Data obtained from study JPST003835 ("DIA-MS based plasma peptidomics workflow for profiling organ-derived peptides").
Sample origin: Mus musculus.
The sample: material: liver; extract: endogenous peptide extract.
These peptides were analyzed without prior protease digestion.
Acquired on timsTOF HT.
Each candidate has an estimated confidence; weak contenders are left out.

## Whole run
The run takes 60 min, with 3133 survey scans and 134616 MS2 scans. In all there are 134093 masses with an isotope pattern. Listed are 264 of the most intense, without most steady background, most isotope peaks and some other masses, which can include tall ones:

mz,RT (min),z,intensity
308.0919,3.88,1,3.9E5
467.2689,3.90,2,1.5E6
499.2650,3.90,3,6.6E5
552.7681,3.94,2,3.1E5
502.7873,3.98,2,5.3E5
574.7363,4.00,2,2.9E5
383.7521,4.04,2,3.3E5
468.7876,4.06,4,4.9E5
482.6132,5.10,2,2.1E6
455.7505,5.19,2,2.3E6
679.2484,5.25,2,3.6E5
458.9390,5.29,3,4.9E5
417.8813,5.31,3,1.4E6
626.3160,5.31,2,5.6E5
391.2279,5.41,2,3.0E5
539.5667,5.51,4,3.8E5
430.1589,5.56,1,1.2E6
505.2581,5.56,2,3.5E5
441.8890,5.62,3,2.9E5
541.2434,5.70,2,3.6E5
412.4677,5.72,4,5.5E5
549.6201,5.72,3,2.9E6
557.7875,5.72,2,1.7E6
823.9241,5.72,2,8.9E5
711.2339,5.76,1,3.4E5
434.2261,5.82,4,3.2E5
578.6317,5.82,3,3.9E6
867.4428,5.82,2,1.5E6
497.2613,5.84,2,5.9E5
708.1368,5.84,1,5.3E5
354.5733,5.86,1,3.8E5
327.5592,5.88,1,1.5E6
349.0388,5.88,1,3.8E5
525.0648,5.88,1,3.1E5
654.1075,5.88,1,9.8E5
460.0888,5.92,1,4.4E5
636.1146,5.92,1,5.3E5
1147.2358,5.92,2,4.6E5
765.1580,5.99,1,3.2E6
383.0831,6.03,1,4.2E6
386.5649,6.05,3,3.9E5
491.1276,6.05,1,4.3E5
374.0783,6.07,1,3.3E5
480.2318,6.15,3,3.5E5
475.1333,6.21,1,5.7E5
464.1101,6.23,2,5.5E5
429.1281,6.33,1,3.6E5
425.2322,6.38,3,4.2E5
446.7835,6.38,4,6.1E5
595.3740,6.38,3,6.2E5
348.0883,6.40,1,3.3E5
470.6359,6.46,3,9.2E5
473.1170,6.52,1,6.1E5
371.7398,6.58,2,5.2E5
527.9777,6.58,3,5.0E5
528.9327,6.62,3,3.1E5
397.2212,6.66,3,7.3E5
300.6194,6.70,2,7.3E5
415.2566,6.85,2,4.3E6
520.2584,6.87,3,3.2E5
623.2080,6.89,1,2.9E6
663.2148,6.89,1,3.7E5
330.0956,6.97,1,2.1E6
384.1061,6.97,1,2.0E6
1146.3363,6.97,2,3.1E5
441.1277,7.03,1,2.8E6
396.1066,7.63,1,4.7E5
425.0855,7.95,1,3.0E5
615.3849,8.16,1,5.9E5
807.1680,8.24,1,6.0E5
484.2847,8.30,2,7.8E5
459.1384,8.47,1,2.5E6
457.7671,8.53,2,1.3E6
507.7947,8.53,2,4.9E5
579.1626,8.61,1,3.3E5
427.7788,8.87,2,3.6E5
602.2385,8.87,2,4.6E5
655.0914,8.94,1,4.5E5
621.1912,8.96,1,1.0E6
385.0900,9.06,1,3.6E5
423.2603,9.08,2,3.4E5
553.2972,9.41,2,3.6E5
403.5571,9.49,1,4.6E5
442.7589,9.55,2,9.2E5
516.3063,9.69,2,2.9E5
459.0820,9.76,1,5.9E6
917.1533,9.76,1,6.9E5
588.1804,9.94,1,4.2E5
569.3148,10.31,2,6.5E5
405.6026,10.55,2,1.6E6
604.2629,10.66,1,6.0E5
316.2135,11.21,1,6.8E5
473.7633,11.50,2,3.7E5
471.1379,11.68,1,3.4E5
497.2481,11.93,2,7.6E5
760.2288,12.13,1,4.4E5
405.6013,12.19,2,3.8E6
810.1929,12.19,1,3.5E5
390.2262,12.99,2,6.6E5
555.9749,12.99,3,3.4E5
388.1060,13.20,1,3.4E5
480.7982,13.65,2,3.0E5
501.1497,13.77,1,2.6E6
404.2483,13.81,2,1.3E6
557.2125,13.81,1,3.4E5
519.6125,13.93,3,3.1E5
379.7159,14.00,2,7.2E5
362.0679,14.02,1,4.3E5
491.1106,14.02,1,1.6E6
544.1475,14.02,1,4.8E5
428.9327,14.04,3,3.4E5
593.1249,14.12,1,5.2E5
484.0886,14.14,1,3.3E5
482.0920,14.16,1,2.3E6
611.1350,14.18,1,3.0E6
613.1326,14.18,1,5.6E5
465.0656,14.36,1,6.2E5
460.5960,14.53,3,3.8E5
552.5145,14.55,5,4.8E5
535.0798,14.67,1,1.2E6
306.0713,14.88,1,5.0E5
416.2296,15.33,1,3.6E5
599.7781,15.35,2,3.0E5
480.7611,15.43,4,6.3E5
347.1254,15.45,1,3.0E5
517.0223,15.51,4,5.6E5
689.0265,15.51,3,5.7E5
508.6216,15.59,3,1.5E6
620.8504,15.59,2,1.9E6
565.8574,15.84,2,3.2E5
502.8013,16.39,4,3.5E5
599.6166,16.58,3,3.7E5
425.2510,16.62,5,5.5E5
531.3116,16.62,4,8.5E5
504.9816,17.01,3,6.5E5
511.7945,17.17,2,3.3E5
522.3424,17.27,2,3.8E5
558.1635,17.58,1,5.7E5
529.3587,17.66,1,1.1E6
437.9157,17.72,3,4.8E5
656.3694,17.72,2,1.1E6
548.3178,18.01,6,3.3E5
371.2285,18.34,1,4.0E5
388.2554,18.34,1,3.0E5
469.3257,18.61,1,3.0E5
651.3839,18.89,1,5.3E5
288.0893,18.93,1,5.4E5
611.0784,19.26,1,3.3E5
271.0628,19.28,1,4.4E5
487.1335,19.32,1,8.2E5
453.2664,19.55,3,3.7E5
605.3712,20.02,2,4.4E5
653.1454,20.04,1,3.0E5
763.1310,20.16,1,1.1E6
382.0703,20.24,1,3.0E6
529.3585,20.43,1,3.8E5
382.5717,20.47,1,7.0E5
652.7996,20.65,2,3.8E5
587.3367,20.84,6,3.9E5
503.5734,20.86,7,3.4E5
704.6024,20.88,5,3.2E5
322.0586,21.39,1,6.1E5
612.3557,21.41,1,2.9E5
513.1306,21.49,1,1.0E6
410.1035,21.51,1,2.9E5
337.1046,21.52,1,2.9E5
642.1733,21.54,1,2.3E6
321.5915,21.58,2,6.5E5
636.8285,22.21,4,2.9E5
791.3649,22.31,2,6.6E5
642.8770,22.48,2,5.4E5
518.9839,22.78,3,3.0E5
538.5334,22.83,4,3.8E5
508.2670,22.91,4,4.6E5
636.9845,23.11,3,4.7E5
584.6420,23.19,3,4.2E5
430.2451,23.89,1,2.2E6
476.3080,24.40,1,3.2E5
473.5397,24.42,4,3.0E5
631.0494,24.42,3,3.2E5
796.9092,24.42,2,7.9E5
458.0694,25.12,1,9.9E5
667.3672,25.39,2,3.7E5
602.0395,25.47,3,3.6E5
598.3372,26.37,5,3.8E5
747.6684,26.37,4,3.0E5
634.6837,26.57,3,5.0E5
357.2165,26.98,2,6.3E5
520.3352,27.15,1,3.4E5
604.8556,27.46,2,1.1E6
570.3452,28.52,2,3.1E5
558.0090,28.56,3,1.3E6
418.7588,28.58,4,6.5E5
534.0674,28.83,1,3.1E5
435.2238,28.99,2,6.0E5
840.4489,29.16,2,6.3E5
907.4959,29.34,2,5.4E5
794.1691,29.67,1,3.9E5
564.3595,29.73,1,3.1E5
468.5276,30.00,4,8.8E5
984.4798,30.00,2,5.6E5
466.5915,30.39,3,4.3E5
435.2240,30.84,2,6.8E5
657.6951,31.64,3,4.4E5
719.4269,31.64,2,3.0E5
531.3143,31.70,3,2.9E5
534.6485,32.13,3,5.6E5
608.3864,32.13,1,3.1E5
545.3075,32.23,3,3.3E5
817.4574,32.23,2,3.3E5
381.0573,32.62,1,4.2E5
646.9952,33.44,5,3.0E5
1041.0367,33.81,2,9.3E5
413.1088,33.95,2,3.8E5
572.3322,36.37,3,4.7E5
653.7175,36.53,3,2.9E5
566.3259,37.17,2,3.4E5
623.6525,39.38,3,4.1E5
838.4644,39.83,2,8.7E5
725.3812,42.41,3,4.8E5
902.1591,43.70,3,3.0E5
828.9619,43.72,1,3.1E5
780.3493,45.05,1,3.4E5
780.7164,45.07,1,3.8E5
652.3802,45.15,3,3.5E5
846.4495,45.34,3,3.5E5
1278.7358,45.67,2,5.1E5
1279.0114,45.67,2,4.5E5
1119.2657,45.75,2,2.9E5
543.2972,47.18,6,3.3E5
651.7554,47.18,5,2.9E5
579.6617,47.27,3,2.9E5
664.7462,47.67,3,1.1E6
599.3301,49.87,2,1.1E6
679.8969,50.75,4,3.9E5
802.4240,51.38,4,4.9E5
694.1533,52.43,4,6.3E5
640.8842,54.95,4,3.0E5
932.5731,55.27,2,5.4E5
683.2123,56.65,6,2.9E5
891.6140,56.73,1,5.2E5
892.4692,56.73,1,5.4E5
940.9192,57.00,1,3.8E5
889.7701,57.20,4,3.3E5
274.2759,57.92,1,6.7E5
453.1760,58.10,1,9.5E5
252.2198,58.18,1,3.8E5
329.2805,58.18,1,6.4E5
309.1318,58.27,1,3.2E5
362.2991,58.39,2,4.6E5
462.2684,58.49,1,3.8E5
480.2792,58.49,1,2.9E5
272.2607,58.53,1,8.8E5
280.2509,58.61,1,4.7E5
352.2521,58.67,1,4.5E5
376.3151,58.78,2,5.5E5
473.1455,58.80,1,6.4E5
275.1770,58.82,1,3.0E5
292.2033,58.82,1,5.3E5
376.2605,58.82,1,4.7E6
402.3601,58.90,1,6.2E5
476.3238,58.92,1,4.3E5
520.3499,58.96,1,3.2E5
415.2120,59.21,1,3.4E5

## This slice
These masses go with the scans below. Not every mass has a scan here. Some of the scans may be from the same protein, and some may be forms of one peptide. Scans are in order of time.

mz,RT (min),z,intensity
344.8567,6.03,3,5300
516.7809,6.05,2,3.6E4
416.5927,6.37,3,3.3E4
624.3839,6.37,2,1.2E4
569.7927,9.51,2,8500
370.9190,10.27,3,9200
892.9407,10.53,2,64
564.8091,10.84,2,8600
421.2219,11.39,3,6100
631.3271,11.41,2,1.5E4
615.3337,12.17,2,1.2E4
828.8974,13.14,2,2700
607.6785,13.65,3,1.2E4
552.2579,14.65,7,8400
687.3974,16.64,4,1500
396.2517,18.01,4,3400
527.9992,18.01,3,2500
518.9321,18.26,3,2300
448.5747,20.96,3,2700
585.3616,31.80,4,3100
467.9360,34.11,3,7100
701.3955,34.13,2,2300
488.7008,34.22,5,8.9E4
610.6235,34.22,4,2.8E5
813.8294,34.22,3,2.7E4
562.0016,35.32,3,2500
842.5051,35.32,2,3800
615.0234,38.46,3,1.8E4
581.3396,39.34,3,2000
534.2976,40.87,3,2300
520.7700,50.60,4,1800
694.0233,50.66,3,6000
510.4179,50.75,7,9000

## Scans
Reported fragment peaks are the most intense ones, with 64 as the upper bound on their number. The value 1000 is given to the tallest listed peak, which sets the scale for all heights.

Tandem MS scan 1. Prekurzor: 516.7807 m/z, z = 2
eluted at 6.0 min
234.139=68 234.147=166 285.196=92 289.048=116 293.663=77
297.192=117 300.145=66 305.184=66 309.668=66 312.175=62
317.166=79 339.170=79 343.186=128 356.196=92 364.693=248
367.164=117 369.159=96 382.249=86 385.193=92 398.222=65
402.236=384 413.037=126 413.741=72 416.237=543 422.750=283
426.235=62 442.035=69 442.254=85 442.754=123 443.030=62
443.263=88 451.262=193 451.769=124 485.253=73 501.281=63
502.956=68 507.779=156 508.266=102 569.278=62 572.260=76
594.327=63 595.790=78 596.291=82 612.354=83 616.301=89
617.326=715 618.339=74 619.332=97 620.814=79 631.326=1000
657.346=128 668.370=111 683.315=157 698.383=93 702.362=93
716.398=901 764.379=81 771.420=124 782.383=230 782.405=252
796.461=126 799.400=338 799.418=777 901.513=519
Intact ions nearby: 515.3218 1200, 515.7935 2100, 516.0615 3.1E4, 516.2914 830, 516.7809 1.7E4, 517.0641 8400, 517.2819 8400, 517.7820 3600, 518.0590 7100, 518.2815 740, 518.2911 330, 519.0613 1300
Top hit: MGKVTNPAKS
How sure: confident, 99%
Close rivals: none close
Ion assignments: 234.147 y2 | 305.184 y3 | 402.236 y4 | 617.326 y6 | 716.398 y7 | 422.750 y8++ | 901.513 y9 | 451.262 y9++ | 317.166 b3 | 416.237 b4 | 631.326 b6 | 364.693 b7++ | 799.418 b8 | 698.383 y7-H2O | 413.741 y8-H2O++ | 442.254 y9-H2O++ | 442.754 y9-NH3++ | 300.145 b3-NH3 | 398.222 b4-H2O | 782.383 b8-NH3 | 771.420 a8 | 507.779 precursor-H2O++ | 508.266 precursor-NH3++ | 285.196 internal GKV | 297.192 internal PAK | 443.263 internal KVTN

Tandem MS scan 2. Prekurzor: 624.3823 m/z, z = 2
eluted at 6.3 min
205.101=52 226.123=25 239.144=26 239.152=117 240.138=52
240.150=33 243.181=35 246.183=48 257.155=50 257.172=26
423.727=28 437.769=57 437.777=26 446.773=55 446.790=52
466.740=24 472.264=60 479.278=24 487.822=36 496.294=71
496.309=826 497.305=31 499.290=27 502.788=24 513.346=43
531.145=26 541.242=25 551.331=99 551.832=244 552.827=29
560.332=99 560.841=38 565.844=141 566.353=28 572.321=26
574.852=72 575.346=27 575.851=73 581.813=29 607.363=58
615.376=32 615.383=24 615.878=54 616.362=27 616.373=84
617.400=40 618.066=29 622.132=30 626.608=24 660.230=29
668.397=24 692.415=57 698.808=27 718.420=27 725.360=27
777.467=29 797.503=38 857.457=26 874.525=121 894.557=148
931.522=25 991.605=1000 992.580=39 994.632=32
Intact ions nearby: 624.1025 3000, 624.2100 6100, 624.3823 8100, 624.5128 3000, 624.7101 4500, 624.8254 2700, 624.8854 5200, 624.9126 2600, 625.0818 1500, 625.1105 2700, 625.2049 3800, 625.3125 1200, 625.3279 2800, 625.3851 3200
Top hit: KQPPQRPVAKV
How sure: confident, 99%
Close rivals: none close
Ion assignments: 246.183 y2 | 513.346 y5 | 257.172 y5++ | 797.503 y7 | 894.557 y8 | 991.605 y9 | 496.309 y9++ | 560.332 y10++ | 565.844 b10++ | 551.832 y10-NH3++ | 239.152 b2-H2O | 240.138 b2-NH3 | 615.376 precursor-H2O++ | 615.878 precursor-NH3++ | 479.278 internal PPQR

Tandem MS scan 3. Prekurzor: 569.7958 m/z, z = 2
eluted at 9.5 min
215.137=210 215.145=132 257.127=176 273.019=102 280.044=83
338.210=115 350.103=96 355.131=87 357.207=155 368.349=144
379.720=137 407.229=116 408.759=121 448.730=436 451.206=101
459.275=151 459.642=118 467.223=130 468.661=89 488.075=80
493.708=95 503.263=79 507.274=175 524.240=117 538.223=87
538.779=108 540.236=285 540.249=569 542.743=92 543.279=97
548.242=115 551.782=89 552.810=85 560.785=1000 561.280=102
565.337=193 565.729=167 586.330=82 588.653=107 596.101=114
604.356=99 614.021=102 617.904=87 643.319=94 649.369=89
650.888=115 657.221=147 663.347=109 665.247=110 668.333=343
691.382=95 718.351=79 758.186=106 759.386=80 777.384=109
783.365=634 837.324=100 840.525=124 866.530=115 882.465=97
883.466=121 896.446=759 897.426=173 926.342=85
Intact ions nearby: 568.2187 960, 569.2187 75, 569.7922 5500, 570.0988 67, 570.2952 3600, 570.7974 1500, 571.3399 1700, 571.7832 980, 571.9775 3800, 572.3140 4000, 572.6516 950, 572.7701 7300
Top hit: EILDKPGETH
How sure: confident, 99%
Close rivals: none close
Ion assignments: 257.127 y2 | 540.236 y5 | 668.333 y6 | 783.365 y7 | 896.446 y8 | 448.730 y8++ | 882.465 b8 | 338.210 b3-H2O | 215.137 a2 | 560.785 precursor-H2O++ | 561.280 precursor-NH3++

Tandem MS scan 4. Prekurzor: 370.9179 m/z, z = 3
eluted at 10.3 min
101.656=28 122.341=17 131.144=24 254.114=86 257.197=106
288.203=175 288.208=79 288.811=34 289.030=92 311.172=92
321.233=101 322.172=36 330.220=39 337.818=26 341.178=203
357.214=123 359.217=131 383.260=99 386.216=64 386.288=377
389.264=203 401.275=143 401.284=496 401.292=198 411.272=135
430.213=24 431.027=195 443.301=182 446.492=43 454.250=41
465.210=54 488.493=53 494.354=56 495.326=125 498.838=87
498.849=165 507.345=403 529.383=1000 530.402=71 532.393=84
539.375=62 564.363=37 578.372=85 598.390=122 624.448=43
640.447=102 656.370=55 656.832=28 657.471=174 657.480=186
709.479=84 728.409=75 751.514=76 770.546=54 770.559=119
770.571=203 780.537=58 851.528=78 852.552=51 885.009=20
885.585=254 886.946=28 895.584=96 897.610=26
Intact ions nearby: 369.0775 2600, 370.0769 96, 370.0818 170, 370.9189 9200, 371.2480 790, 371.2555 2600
Top hit: PKDLKKLLR
How sure: confident, 99%
Close rivals: none close
Ion assignments: 288.203 y2 | 401.284 y3 | 529.383 y4 | 657.480 y5 | 770.559 y6 | 885.585 y7 | 443.301 y7++ | 507.345 y8++ | 341.178 b3 | 640.447 y5-NH3 | 498.838 y8-NH3++ | 257.197 internal KK | 357.214 internal KDL

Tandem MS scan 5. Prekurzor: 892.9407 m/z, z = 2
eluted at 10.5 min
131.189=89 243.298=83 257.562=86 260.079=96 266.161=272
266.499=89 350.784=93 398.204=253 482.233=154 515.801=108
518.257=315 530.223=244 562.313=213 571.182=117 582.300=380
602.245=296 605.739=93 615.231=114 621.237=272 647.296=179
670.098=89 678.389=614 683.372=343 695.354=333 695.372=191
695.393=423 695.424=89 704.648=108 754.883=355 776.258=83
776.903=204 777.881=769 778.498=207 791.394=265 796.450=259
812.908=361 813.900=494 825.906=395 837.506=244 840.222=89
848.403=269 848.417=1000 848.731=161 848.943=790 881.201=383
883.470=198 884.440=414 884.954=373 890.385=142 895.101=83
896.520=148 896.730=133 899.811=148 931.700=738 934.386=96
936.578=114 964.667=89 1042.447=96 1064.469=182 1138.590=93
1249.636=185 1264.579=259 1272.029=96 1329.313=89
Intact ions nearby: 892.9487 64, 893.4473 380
Top hit: KHQSTITVNEEGTQAAA
How sure: confident, 99%
Close rivals: none close
Ion assignments: 518.257 y6 | 647.296 y7 | 890.385 y9 | 266.161 b2 | 582.300 b5 | 695.393 b6 | 1138.590 b10 | 812.908 b15++ | 848.417 b16++ | 1249.636 b11-H2O | 884.440 precursor-NH3++

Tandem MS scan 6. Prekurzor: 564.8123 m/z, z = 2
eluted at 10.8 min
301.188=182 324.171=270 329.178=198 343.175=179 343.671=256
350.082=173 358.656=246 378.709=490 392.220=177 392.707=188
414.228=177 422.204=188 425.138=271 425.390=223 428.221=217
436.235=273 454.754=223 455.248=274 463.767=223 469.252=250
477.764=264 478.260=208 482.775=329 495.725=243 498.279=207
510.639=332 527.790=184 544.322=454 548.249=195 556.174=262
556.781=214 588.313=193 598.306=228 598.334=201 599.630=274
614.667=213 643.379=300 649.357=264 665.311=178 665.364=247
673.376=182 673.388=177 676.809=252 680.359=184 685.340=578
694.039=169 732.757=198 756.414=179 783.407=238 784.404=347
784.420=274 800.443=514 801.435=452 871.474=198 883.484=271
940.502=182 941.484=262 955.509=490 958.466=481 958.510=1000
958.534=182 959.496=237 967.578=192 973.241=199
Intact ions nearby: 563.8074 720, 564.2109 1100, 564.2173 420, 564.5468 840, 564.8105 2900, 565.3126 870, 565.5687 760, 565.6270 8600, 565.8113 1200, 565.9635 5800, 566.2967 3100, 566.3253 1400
Top hit: GISAQQNRVVG
How sure: confident, 99%
Close rivals: none close
Ion assignments: 544.322 y5 | 800.443 y7 | 871.474 y8 | 436.235 y8++ | 958.510 y9 | 329.178 b4 | 428.221 b8++ | 477.764 b9++ | 783.407 y7-NH3 | 940.502 y9-H2O | 941.484 y9-NH3 | 527.790 y10-NH3++ | 469.252 b9-NH3++ | 301.188 a4 | 498.279 internal QNRV

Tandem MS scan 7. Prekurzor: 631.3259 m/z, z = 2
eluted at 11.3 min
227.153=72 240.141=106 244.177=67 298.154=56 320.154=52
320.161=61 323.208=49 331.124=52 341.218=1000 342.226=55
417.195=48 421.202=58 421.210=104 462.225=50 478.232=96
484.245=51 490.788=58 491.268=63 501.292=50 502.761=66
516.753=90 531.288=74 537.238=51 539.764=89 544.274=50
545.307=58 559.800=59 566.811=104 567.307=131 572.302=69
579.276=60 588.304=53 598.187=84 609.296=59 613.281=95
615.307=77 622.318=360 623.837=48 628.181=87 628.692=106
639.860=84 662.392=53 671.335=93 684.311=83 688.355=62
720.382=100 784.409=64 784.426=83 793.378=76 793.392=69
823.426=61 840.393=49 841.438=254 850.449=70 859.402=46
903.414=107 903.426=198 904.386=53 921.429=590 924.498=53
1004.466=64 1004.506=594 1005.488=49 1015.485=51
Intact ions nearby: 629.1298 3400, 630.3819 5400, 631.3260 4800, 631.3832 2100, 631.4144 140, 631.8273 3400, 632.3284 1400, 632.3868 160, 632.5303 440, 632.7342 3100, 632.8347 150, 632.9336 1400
Top hit: EKYGINTDPPK
How sure: confident, 99%
Close rivals: none close
Ion assignments: 341.218 y3 | 671.335 y6 | 784.426 y7 | 841.438 y8 | 1004.506 y9 | 502.761 y9++ | 566.811 y10++ | 421.210 b3 | 478.232 b4 | 921.429 b8 | 323.208 y3-H2O | 823.426 y8-H2O | 903.426 b8-H2O | 622.318 precursor-H2O++ | 331.124 internal NTD

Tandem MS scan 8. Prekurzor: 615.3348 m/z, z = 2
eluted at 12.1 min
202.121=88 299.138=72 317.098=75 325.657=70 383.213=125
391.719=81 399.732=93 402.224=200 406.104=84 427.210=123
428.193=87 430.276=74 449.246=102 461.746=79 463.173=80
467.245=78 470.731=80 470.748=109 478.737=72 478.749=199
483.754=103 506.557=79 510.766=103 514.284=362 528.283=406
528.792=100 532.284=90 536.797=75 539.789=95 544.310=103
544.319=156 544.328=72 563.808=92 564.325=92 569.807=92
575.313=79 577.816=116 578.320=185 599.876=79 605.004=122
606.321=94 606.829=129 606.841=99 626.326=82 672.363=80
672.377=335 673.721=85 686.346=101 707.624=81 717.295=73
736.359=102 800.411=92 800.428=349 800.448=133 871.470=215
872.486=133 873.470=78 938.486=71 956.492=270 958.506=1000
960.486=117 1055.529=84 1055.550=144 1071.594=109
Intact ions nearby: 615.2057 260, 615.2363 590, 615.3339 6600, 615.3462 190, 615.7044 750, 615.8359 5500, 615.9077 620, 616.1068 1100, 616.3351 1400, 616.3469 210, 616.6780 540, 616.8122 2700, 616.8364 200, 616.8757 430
Compared with scan 6, this peptide measures about 101.04 Da heavier. Recurring here: scan 6's y5, y7, y8 and y9. Shifted by that mass, divided by the ion's charge: scan 6's b8++ to 478.749 (b9++ here), b9++ to 528.283 (b10++ here).
Top hit: TGISAQQNRVVG
How sure: confident, 99%
Close rivals: none close
Ion assignments: 430.276 y4 | 544.319 y5 | 672.377 y6 | 800.428 y7 | 871.470 y8 | 958.506 y9 | 1071.594 y10 | 686.346 b7 | 956.492 b9 | 478.749 b9++ | 1055.550 b10 | 528.283 b10++ | 577.816 b11++ | 470.748 y9-H2O++ | 938.486 b9-H2O | 606.321 precursor-H2O++

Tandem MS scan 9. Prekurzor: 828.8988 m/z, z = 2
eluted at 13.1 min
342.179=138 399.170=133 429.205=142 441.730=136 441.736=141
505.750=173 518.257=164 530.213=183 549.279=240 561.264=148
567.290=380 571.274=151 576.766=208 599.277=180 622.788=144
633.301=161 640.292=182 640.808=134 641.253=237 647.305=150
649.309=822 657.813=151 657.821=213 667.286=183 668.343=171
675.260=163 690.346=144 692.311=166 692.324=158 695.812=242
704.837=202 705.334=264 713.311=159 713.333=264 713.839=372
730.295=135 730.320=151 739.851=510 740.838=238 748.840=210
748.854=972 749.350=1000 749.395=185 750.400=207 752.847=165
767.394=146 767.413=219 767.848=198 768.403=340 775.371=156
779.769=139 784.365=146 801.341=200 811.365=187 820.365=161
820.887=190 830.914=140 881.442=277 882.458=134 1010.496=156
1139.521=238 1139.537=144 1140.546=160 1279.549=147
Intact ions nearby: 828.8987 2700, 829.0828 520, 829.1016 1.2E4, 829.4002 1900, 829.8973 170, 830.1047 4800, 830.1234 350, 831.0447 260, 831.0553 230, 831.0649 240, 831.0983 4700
Relative to scan 5, the neutral mass is about 128.08 Da lighter. The peaks in common include scan 5's y6 and y7. Moved by the same mass, divided by the ion's charge: scan 5's b10 to 1010.496 (b9 here), b15++ to 748.854 (b14++ here), b16++ to 784.365 (b15++ here).
Top hit: HQSTITVNEEGTQAAA
How sure: confident, 99%
Close rivals: none close
Ion assignments: 518.257 y6 | 647.305 y7 | 567.290 b5 | 668.343 b6 | 767.413 b7 | 881.442 b8 | 1010.496 b9 | 505.750 b9++ | 1139.537 b10 | 649.309 b12++ | 713.333 b13++ | 748.854 b14++ | 784.365 b15++ | 342.179 y4-H2O | 549.279 b5-H2O | 749.395 b7-H2O | 561.264 b10-H2O++ | 640.292 b12-H2O++ | 739.851 b14-H2O++ | 775.371 b15-H2O++ | 713.839 b13++ M+1 | 749.350 b14++ M+1 | 1140.546 b10 M+1

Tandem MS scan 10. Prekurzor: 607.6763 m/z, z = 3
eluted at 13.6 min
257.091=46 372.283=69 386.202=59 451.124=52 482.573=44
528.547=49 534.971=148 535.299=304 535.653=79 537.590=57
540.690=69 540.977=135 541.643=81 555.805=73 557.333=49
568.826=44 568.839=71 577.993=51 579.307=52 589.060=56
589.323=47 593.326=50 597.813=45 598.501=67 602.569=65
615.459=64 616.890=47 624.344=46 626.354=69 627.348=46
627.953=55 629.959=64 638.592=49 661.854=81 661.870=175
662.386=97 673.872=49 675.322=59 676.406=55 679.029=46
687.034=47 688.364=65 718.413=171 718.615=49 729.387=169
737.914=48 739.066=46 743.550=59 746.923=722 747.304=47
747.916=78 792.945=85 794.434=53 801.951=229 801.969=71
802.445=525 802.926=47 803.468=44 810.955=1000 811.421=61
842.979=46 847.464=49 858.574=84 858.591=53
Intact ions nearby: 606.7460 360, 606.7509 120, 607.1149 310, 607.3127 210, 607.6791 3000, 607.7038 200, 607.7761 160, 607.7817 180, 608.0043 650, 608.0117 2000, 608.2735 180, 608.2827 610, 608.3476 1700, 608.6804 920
Top hit: TVQGIADDYDKKKLVK
How sure: confident, 99%
Close rivals: none close
Ion assignments: 615.459 y5 | 743.550 y6 | 372.283 y6++ | 858.574 y7 | 568.839 y9++ | 626.354 y10++ | 661.870 y11++ | 718.413 y12++ | 746.923 y13++ | 810.955 y14++ | 386.202 b4 | 737.914 y13-H2O++ | 801.951 y14-H2O++ | 802.445 y14-NH3++

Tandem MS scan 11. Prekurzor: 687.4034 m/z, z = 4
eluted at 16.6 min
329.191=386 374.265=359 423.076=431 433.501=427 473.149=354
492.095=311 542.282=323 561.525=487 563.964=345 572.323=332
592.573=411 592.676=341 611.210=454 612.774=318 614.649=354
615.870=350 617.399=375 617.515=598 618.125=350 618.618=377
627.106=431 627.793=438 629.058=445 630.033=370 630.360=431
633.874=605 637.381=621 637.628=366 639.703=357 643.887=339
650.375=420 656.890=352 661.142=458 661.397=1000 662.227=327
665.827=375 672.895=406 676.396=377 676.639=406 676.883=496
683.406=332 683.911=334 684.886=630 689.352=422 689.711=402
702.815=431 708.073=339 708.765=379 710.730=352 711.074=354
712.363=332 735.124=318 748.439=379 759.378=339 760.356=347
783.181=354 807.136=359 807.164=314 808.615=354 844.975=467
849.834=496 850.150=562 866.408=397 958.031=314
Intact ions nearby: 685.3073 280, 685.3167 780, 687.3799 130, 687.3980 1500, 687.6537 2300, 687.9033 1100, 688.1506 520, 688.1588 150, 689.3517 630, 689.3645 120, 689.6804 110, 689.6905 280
Top hit: unknown

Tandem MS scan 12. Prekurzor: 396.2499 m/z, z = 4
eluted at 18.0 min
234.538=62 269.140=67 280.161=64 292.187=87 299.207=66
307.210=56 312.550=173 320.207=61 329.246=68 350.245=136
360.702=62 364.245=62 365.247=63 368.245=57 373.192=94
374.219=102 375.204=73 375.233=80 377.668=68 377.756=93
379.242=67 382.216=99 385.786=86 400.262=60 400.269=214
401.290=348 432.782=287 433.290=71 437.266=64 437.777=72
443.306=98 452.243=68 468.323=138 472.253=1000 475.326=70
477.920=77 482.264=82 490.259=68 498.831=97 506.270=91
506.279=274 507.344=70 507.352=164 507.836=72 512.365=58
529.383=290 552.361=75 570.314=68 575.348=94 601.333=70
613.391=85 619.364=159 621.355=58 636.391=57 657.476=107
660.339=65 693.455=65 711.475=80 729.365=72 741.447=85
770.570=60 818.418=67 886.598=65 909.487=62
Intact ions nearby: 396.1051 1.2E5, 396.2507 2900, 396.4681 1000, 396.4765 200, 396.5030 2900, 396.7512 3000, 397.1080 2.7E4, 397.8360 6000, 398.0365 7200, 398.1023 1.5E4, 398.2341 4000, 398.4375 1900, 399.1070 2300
Relative to scan 4, this peptide measures about 471.24 Da heavier. Recurring here: that scan's y3, y4, y5, y6, y7++ and y8++.
Top hit: RISDPKDLKKLLR
How sure: confident, 99%
Close rivals: none close
Ion assignments: 401.290 y3 | 529.383 y4 | 657.476 y5 | 329.246 y5++ | 770.570 y6 | 385.786 y6++ | 443.306 y7++ | 507.344 y8++ | 613.391 y10++ | 472.253 b4 | 512.365 y4-NH3 | 498.831 y8-NH3++

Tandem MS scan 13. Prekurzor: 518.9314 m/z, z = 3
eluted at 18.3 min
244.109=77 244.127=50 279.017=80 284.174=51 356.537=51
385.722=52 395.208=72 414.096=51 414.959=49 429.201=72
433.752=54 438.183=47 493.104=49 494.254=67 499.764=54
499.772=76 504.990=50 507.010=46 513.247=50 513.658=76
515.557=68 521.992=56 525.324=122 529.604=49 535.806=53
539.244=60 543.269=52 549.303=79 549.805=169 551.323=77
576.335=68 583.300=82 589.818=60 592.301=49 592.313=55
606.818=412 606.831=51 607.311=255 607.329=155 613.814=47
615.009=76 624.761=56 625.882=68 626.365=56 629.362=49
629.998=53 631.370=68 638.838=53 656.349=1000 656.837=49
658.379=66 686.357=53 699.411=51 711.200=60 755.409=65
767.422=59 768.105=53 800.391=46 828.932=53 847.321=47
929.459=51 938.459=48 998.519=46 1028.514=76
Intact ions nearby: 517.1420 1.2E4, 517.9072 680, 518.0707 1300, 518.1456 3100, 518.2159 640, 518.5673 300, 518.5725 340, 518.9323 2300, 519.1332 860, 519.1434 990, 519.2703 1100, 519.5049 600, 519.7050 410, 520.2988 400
Top hit: GWVDVDKETLQHK
How sure: fairly confident, 90%
Close rivals: none close
Ion assignments: 284.174 y2 | 525.324 y4 | 626.365 y5 | 755.409 y6 | 998.519 y8 | 499.764 y8++ | 549.303 y9++ | 606.818 y10++ | 656.349 y11++ | 244.109 b2 | 800.391 b7 | 395.208 y3-NH3 | 429.201 internal VDVD

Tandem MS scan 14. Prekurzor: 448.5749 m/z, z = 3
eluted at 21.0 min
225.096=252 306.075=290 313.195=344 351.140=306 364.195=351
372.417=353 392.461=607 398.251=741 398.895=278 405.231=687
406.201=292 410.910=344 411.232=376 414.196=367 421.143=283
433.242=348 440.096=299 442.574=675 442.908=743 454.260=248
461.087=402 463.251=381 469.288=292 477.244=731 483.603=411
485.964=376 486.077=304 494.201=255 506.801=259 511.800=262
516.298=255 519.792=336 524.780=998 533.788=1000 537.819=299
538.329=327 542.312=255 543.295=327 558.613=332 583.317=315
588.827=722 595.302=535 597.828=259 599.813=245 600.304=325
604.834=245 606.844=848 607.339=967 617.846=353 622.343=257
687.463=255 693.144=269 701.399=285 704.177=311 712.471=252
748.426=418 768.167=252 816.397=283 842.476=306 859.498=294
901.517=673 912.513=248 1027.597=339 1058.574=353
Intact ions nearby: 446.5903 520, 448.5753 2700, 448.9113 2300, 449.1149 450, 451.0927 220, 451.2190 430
Top hit: HSGDSIRTVLKM
How sure: tentative, 45%
Close rivals: none close
Ion assignments: 225.096 b2 | 477.244 b9++ | 533.788 b10++ | 597.828 b11++ | 524.780 b10-H2O++ | 588.827 b11-H2O++ | 442.574 precursor-H2O+++ | 442.908 precursor-NH3+++

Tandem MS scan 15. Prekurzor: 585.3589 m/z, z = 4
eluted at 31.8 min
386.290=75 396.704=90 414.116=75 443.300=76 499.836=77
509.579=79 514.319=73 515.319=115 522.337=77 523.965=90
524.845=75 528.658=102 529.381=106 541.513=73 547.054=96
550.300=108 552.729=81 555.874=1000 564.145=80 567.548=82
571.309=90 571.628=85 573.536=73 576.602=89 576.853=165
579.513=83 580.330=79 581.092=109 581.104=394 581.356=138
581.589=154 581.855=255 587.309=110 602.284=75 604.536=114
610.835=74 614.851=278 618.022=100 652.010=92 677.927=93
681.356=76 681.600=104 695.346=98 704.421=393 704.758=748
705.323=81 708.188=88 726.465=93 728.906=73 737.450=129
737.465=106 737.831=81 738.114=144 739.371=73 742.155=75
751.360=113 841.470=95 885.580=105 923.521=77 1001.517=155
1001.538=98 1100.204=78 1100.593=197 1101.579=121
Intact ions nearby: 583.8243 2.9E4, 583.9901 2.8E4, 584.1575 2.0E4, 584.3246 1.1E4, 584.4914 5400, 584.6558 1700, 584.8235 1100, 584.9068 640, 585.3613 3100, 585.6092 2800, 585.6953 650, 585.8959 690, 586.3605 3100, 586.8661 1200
Against scan 4, the neutral mass is about 1227.67 Da heavier. Recurring here: scan 4's y4, y7 and y7++.
Top hit: KVSSLIERISDPKDLKKLLR
How sure: fairly confident, 90%
Close rivals: none close
Ion assignments: 529.381 y4 | 885.580 y7 | 443.300 y7++ | 555.874 y9++ | 704.421 y18+++ | 737.450 y19+++ | 515.319 b5 | 614.851 b11++ | 841.470 b15++ | 581.104 precursor-NH3++++ | 581.356 precursor-NH3++++ M+1 | 704.758 y18+++ M+1

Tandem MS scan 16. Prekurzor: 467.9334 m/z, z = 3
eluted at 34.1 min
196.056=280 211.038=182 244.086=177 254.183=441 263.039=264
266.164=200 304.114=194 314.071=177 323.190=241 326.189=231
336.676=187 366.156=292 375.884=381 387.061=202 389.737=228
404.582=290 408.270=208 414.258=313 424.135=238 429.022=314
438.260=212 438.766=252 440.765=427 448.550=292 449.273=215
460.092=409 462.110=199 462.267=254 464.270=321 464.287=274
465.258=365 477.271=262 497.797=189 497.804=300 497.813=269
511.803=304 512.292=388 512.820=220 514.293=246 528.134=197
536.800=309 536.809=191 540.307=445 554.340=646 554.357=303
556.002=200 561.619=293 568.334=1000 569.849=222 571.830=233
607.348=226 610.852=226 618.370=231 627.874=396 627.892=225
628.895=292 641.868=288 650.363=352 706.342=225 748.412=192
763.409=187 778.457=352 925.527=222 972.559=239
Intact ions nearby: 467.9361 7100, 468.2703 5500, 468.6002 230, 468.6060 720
Top hit: HKGLVDKFPLFT
How sure: confident, 99%
Close rivals: none close
Ion assignments: 477.271 y4 | 540.307 y9++ | 266.164 b2 | 650.363 b6 | 778.457 b7 | 389.737 b7++ | 925.527 b8 | 568.334 b10++ | 641.868 b11++ | 462.267 precursor-NH3+++

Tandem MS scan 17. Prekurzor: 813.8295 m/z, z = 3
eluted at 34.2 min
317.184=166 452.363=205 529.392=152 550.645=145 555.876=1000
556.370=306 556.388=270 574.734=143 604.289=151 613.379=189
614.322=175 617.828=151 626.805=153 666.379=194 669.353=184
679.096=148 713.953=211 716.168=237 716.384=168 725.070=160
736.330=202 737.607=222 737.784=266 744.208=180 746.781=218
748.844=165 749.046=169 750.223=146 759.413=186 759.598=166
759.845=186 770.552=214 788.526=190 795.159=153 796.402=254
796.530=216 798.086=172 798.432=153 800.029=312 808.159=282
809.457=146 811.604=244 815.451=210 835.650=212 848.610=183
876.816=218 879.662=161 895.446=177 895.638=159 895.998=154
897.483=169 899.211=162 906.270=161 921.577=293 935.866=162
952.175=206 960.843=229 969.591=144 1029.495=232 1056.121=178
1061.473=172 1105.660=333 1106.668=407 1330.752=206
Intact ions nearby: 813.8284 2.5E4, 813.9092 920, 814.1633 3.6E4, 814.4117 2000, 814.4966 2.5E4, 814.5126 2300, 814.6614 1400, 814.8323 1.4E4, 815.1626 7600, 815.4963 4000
Relative to scan 12, the neutral mass is about 857.50 Da heavier. Recurring here: scan 12's y4, y6 and y10++.
Top hit: TKVSSLIERISDPKDLKKLLR
How sure: fairly confident, 90%
Close rivals: none close
Ion assignments: 529.392 y4 | 770.552 y6 | 555.876 y9++ | 613.379 y10++ | 1056.121 y18++ | 1105.660 y19++ | 808.159 precursor-NH3+++

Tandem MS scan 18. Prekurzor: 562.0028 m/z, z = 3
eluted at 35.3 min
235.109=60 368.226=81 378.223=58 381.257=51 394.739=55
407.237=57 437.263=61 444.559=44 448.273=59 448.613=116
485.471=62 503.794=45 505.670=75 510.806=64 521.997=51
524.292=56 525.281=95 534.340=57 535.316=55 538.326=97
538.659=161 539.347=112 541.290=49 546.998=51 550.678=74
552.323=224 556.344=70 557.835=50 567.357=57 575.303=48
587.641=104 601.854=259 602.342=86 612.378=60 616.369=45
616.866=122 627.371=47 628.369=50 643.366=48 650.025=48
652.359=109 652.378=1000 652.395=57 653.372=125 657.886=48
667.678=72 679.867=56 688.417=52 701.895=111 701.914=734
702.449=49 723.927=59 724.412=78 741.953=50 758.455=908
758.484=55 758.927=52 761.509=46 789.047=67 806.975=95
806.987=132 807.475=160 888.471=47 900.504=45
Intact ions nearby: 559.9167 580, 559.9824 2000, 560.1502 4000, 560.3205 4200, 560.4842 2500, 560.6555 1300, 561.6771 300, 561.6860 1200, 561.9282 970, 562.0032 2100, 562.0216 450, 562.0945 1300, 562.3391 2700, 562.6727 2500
Top hit: APLVTVVSSPRARLFA
How sure: fairly confident, 90%
Close rivals: none close
Ion assignments: 552.323 y10++ | 601.854 y11++ | 652.378 y12++ | 701.914 y13++ | 758.455 y14++ | 806.975 y15++ | 538.326 y15+++ | 407.237 y7-NH3++ | 900.504 y8-NH3 | 643.366 y12-H2O++ | 538.659 y15+++ M+1 | 807.475 y15++ M+1

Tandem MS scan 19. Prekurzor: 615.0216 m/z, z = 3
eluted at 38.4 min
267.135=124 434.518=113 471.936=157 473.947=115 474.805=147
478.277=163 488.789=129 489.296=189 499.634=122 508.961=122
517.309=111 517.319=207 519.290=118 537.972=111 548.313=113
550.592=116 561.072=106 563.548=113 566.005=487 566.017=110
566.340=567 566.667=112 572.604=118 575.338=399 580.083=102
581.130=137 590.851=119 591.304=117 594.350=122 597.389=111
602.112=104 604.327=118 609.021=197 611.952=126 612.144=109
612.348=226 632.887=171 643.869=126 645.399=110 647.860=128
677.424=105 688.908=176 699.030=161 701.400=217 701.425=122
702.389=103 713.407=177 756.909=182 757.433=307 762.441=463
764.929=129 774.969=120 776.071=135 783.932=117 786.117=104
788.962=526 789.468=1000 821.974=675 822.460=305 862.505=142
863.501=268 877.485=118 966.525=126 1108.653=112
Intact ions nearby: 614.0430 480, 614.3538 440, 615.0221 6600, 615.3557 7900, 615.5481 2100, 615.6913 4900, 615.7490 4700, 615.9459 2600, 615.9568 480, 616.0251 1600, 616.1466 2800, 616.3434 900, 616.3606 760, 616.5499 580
Top hit: SILQHKGLVDKFPLFT
How sure: fairly confident, 90%
Close rivals: none close
Ion assignments: 267.135 y2 | 966.525 y8 | 701.400 y12++ | 821.974 y14++ | 548.313 y14+++ | 788.962 b14++ | 862.505 b15++ | 756.909 y13-NH3++ | 609.021 precursor-H2O+++ | 789.468 b14++ M+1

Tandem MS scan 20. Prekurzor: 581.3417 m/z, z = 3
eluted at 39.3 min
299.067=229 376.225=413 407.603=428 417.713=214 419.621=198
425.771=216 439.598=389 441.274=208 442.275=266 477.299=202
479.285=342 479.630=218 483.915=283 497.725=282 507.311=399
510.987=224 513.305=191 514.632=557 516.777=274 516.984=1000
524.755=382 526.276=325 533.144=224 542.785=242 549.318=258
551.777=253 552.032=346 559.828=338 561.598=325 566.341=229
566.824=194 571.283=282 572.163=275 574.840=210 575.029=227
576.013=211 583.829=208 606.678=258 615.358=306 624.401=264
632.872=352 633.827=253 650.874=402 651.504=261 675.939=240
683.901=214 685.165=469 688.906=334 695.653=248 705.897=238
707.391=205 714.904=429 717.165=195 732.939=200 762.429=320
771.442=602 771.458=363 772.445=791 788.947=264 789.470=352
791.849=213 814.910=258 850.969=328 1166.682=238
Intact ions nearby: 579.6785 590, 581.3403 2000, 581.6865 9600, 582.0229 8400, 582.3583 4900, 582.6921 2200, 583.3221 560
Relative to scan 19, the neutral mass is about 101.04 Da lighter. Shifted by that mass, divided by the ion's charge: scan 19's y12++ to 650.874 (y11++ here), y14++ to 771.442 (y13++ here), y14+++ to 514.632 (y13+++ here).
Top hit: SILQHKGLVDKFPLF
How sure: fairly confident, 90%
Close rivals: none close
Ion assignments: 376.225 y3 | 650.874 y11++ | 714.904 y12++ | 771.442 y13++ | 514.632 y13+++ | 683.901 b12++ | 705.897 y12-H2O++ | 762.429 y13-H2O++

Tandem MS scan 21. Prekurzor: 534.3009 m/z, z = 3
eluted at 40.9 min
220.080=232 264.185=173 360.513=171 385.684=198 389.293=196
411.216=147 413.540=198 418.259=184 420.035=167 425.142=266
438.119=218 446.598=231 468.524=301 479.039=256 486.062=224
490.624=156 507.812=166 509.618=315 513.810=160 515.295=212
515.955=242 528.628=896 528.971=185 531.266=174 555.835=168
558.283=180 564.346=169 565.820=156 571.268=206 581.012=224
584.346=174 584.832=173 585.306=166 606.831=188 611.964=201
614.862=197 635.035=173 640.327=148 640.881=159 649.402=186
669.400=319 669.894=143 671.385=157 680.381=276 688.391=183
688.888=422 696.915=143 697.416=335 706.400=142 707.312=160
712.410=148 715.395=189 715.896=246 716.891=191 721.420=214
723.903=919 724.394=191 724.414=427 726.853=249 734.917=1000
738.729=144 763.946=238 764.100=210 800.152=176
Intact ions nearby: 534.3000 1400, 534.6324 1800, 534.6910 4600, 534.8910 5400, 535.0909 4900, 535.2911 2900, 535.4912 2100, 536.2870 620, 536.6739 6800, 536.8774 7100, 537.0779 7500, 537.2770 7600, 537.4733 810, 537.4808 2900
Top hit: GPAFLRKLFHLGMN
How sure: confident, 99%
Close rivals: none close
Ion assignments: 571.268 y5 | 614.862 y10++ | 688.391 y11++ | 723.903 y12++ | 515.295 y13+++ | 584.346 b10++ | 640.881 b11++ | 669.400 b12++ | 734.917 b13++ | 715.395 y12-NH3++ | 528.628 precursor-NH3+++ | 715.896 y12-NH3++ M+1

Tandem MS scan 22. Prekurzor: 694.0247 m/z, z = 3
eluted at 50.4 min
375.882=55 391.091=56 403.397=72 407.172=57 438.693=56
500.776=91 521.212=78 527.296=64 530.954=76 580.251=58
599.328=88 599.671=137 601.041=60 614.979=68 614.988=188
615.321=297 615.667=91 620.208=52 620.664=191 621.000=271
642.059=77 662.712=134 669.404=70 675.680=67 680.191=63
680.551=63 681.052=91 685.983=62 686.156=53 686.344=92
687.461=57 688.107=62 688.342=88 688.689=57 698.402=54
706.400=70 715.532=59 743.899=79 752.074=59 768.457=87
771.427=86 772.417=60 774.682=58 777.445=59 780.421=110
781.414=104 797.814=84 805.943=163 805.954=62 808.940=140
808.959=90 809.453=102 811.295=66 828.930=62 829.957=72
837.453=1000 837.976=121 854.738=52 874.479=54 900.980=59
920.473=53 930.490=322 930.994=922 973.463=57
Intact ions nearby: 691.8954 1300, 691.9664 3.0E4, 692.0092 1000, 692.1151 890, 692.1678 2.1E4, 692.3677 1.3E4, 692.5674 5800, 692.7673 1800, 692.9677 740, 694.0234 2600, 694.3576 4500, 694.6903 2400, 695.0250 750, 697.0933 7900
Top hit: GYWGGPAFLRKLFHLGM(+15.99)N
How sure: fairly confident, 90%
Close rivals: none close
Ion assignments: 780.421 y13++ | 808.940 y14++ | 837.453 y15++ | 930.490 y16++ | 620.664 y16+++ | 407.172 b3 | 521.212 b5 | 900.980 b16++ | 828.930 y15-NH3++ | 688.342 precursor-NH3+++ | 621.000 y16+++ M+1

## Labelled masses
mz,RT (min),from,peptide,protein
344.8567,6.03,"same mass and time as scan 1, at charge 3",MGKVTNPAKS,Serpind1
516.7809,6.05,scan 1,MGKVTNPAKS,Serpind1
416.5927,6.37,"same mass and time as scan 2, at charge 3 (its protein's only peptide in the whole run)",KQPPQRPVAKV,Ccdc86 (rests on one peptide)
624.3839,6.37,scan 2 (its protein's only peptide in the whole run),KQPPQRPVAKV,Ccdc86 (rests on one peptide)
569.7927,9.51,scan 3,EILDKPGETH,Sqor
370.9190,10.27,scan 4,PKDLKKLLR,Pdia5
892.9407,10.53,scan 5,KHQSTITVNEEGTQAAA,Serpind1
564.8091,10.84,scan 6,GISAQQNRVVG,Cltc
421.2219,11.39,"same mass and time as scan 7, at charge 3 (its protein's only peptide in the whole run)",EKYGINTDPPK,Sf3b6 (rests on one peptide)
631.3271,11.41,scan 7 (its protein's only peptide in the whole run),EKYGINTDPPK,Sf3b6 (rests on one peptide)
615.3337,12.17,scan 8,TGISAQQNRVVG,Cltc
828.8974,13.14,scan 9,HQSTITVNEEGTQAAA,Serpind1
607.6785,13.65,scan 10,TVQGIADDYDKKKLVK,Eif1b (or a close relative)
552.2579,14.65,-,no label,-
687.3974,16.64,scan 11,no label,-
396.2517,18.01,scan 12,RISDPKDLKKLLR,Pdia5
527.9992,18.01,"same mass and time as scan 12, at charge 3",RISDPKDLKKLLR,Pdia5
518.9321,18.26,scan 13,GWVDVDKETLQHK,Sqor
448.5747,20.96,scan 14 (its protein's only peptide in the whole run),HSGDSIRTVLKM (only a guess),"Adh5, if the peptide is right (rests on one peptide)"
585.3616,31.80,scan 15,KVSSLIERISDPKDLKKLLR,Pdia5
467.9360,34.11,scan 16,HKGLVDKFPLFT,Gpd1
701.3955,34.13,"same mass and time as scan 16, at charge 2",HKGLVDKFPLFT,Gpd1
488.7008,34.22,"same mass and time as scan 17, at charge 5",TKVSSLIERISDPKDLKKLLR,Pdia5
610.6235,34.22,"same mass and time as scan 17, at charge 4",TKVSSLIERISDPKDLKKLLR,Pdia5
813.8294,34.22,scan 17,TKVSSLIERISDPKDLKKLLR,Pdia5
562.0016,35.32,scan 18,APLVTVVSSPRARLFA,Sqor
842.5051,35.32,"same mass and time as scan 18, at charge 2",APLVTVVSSPRARLFA,Sqor
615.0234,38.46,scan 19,SILQHKGLVDKFPLFT,Gpd1
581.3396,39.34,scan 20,SILQHKGLVDKFPLF,Gpd1
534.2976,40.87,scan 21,GPAFLRKLFHLGMN,Sqor
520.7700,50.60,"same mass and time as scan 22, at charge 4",GYWGGPAFLRKLFHLGM(+15.99)N,Sqor
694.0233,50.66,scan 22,GYWGGPAFLRKLFHLGM(+15.99)N,Sqor
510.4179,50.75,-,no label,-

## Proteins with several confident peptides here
- Scans 1, 5 and 9: 3 peptides of Heparin cofactor 2 (Serpind1, P49182). These scans cover residues 417-433 and 469-478 of its 478 residues.
- Scans 3, 13, 18, 21 and 22: 5 peptides of Sulfide:quinone oxidoreductase, mitochondrial (Sqor, Q9R112). These scans cover residues 2-17, 276-285, 314-326 and 433-450 of its 450 residues.
- Scans 4, 12, 15 and 17: 4 peptides of Protein disulfide-isomerase A5 (Pdia5, Q921X9). These scans cover residues 22-42 of its 517 residues.
- Scans 6 and 8: 2 peptides of Clathrin heavy chain 1 (Cltc, Q68FD5). These scans cover residues 168-179 of its 1675 residues.
- Scans 16, 19 and 20: 3 peptides of Glycerol-3-phosphate dehydrogenase [NAD(+)], cytoplasmic (Gpd1, P13707). These scans cover residues 308-323 of its 349 residues.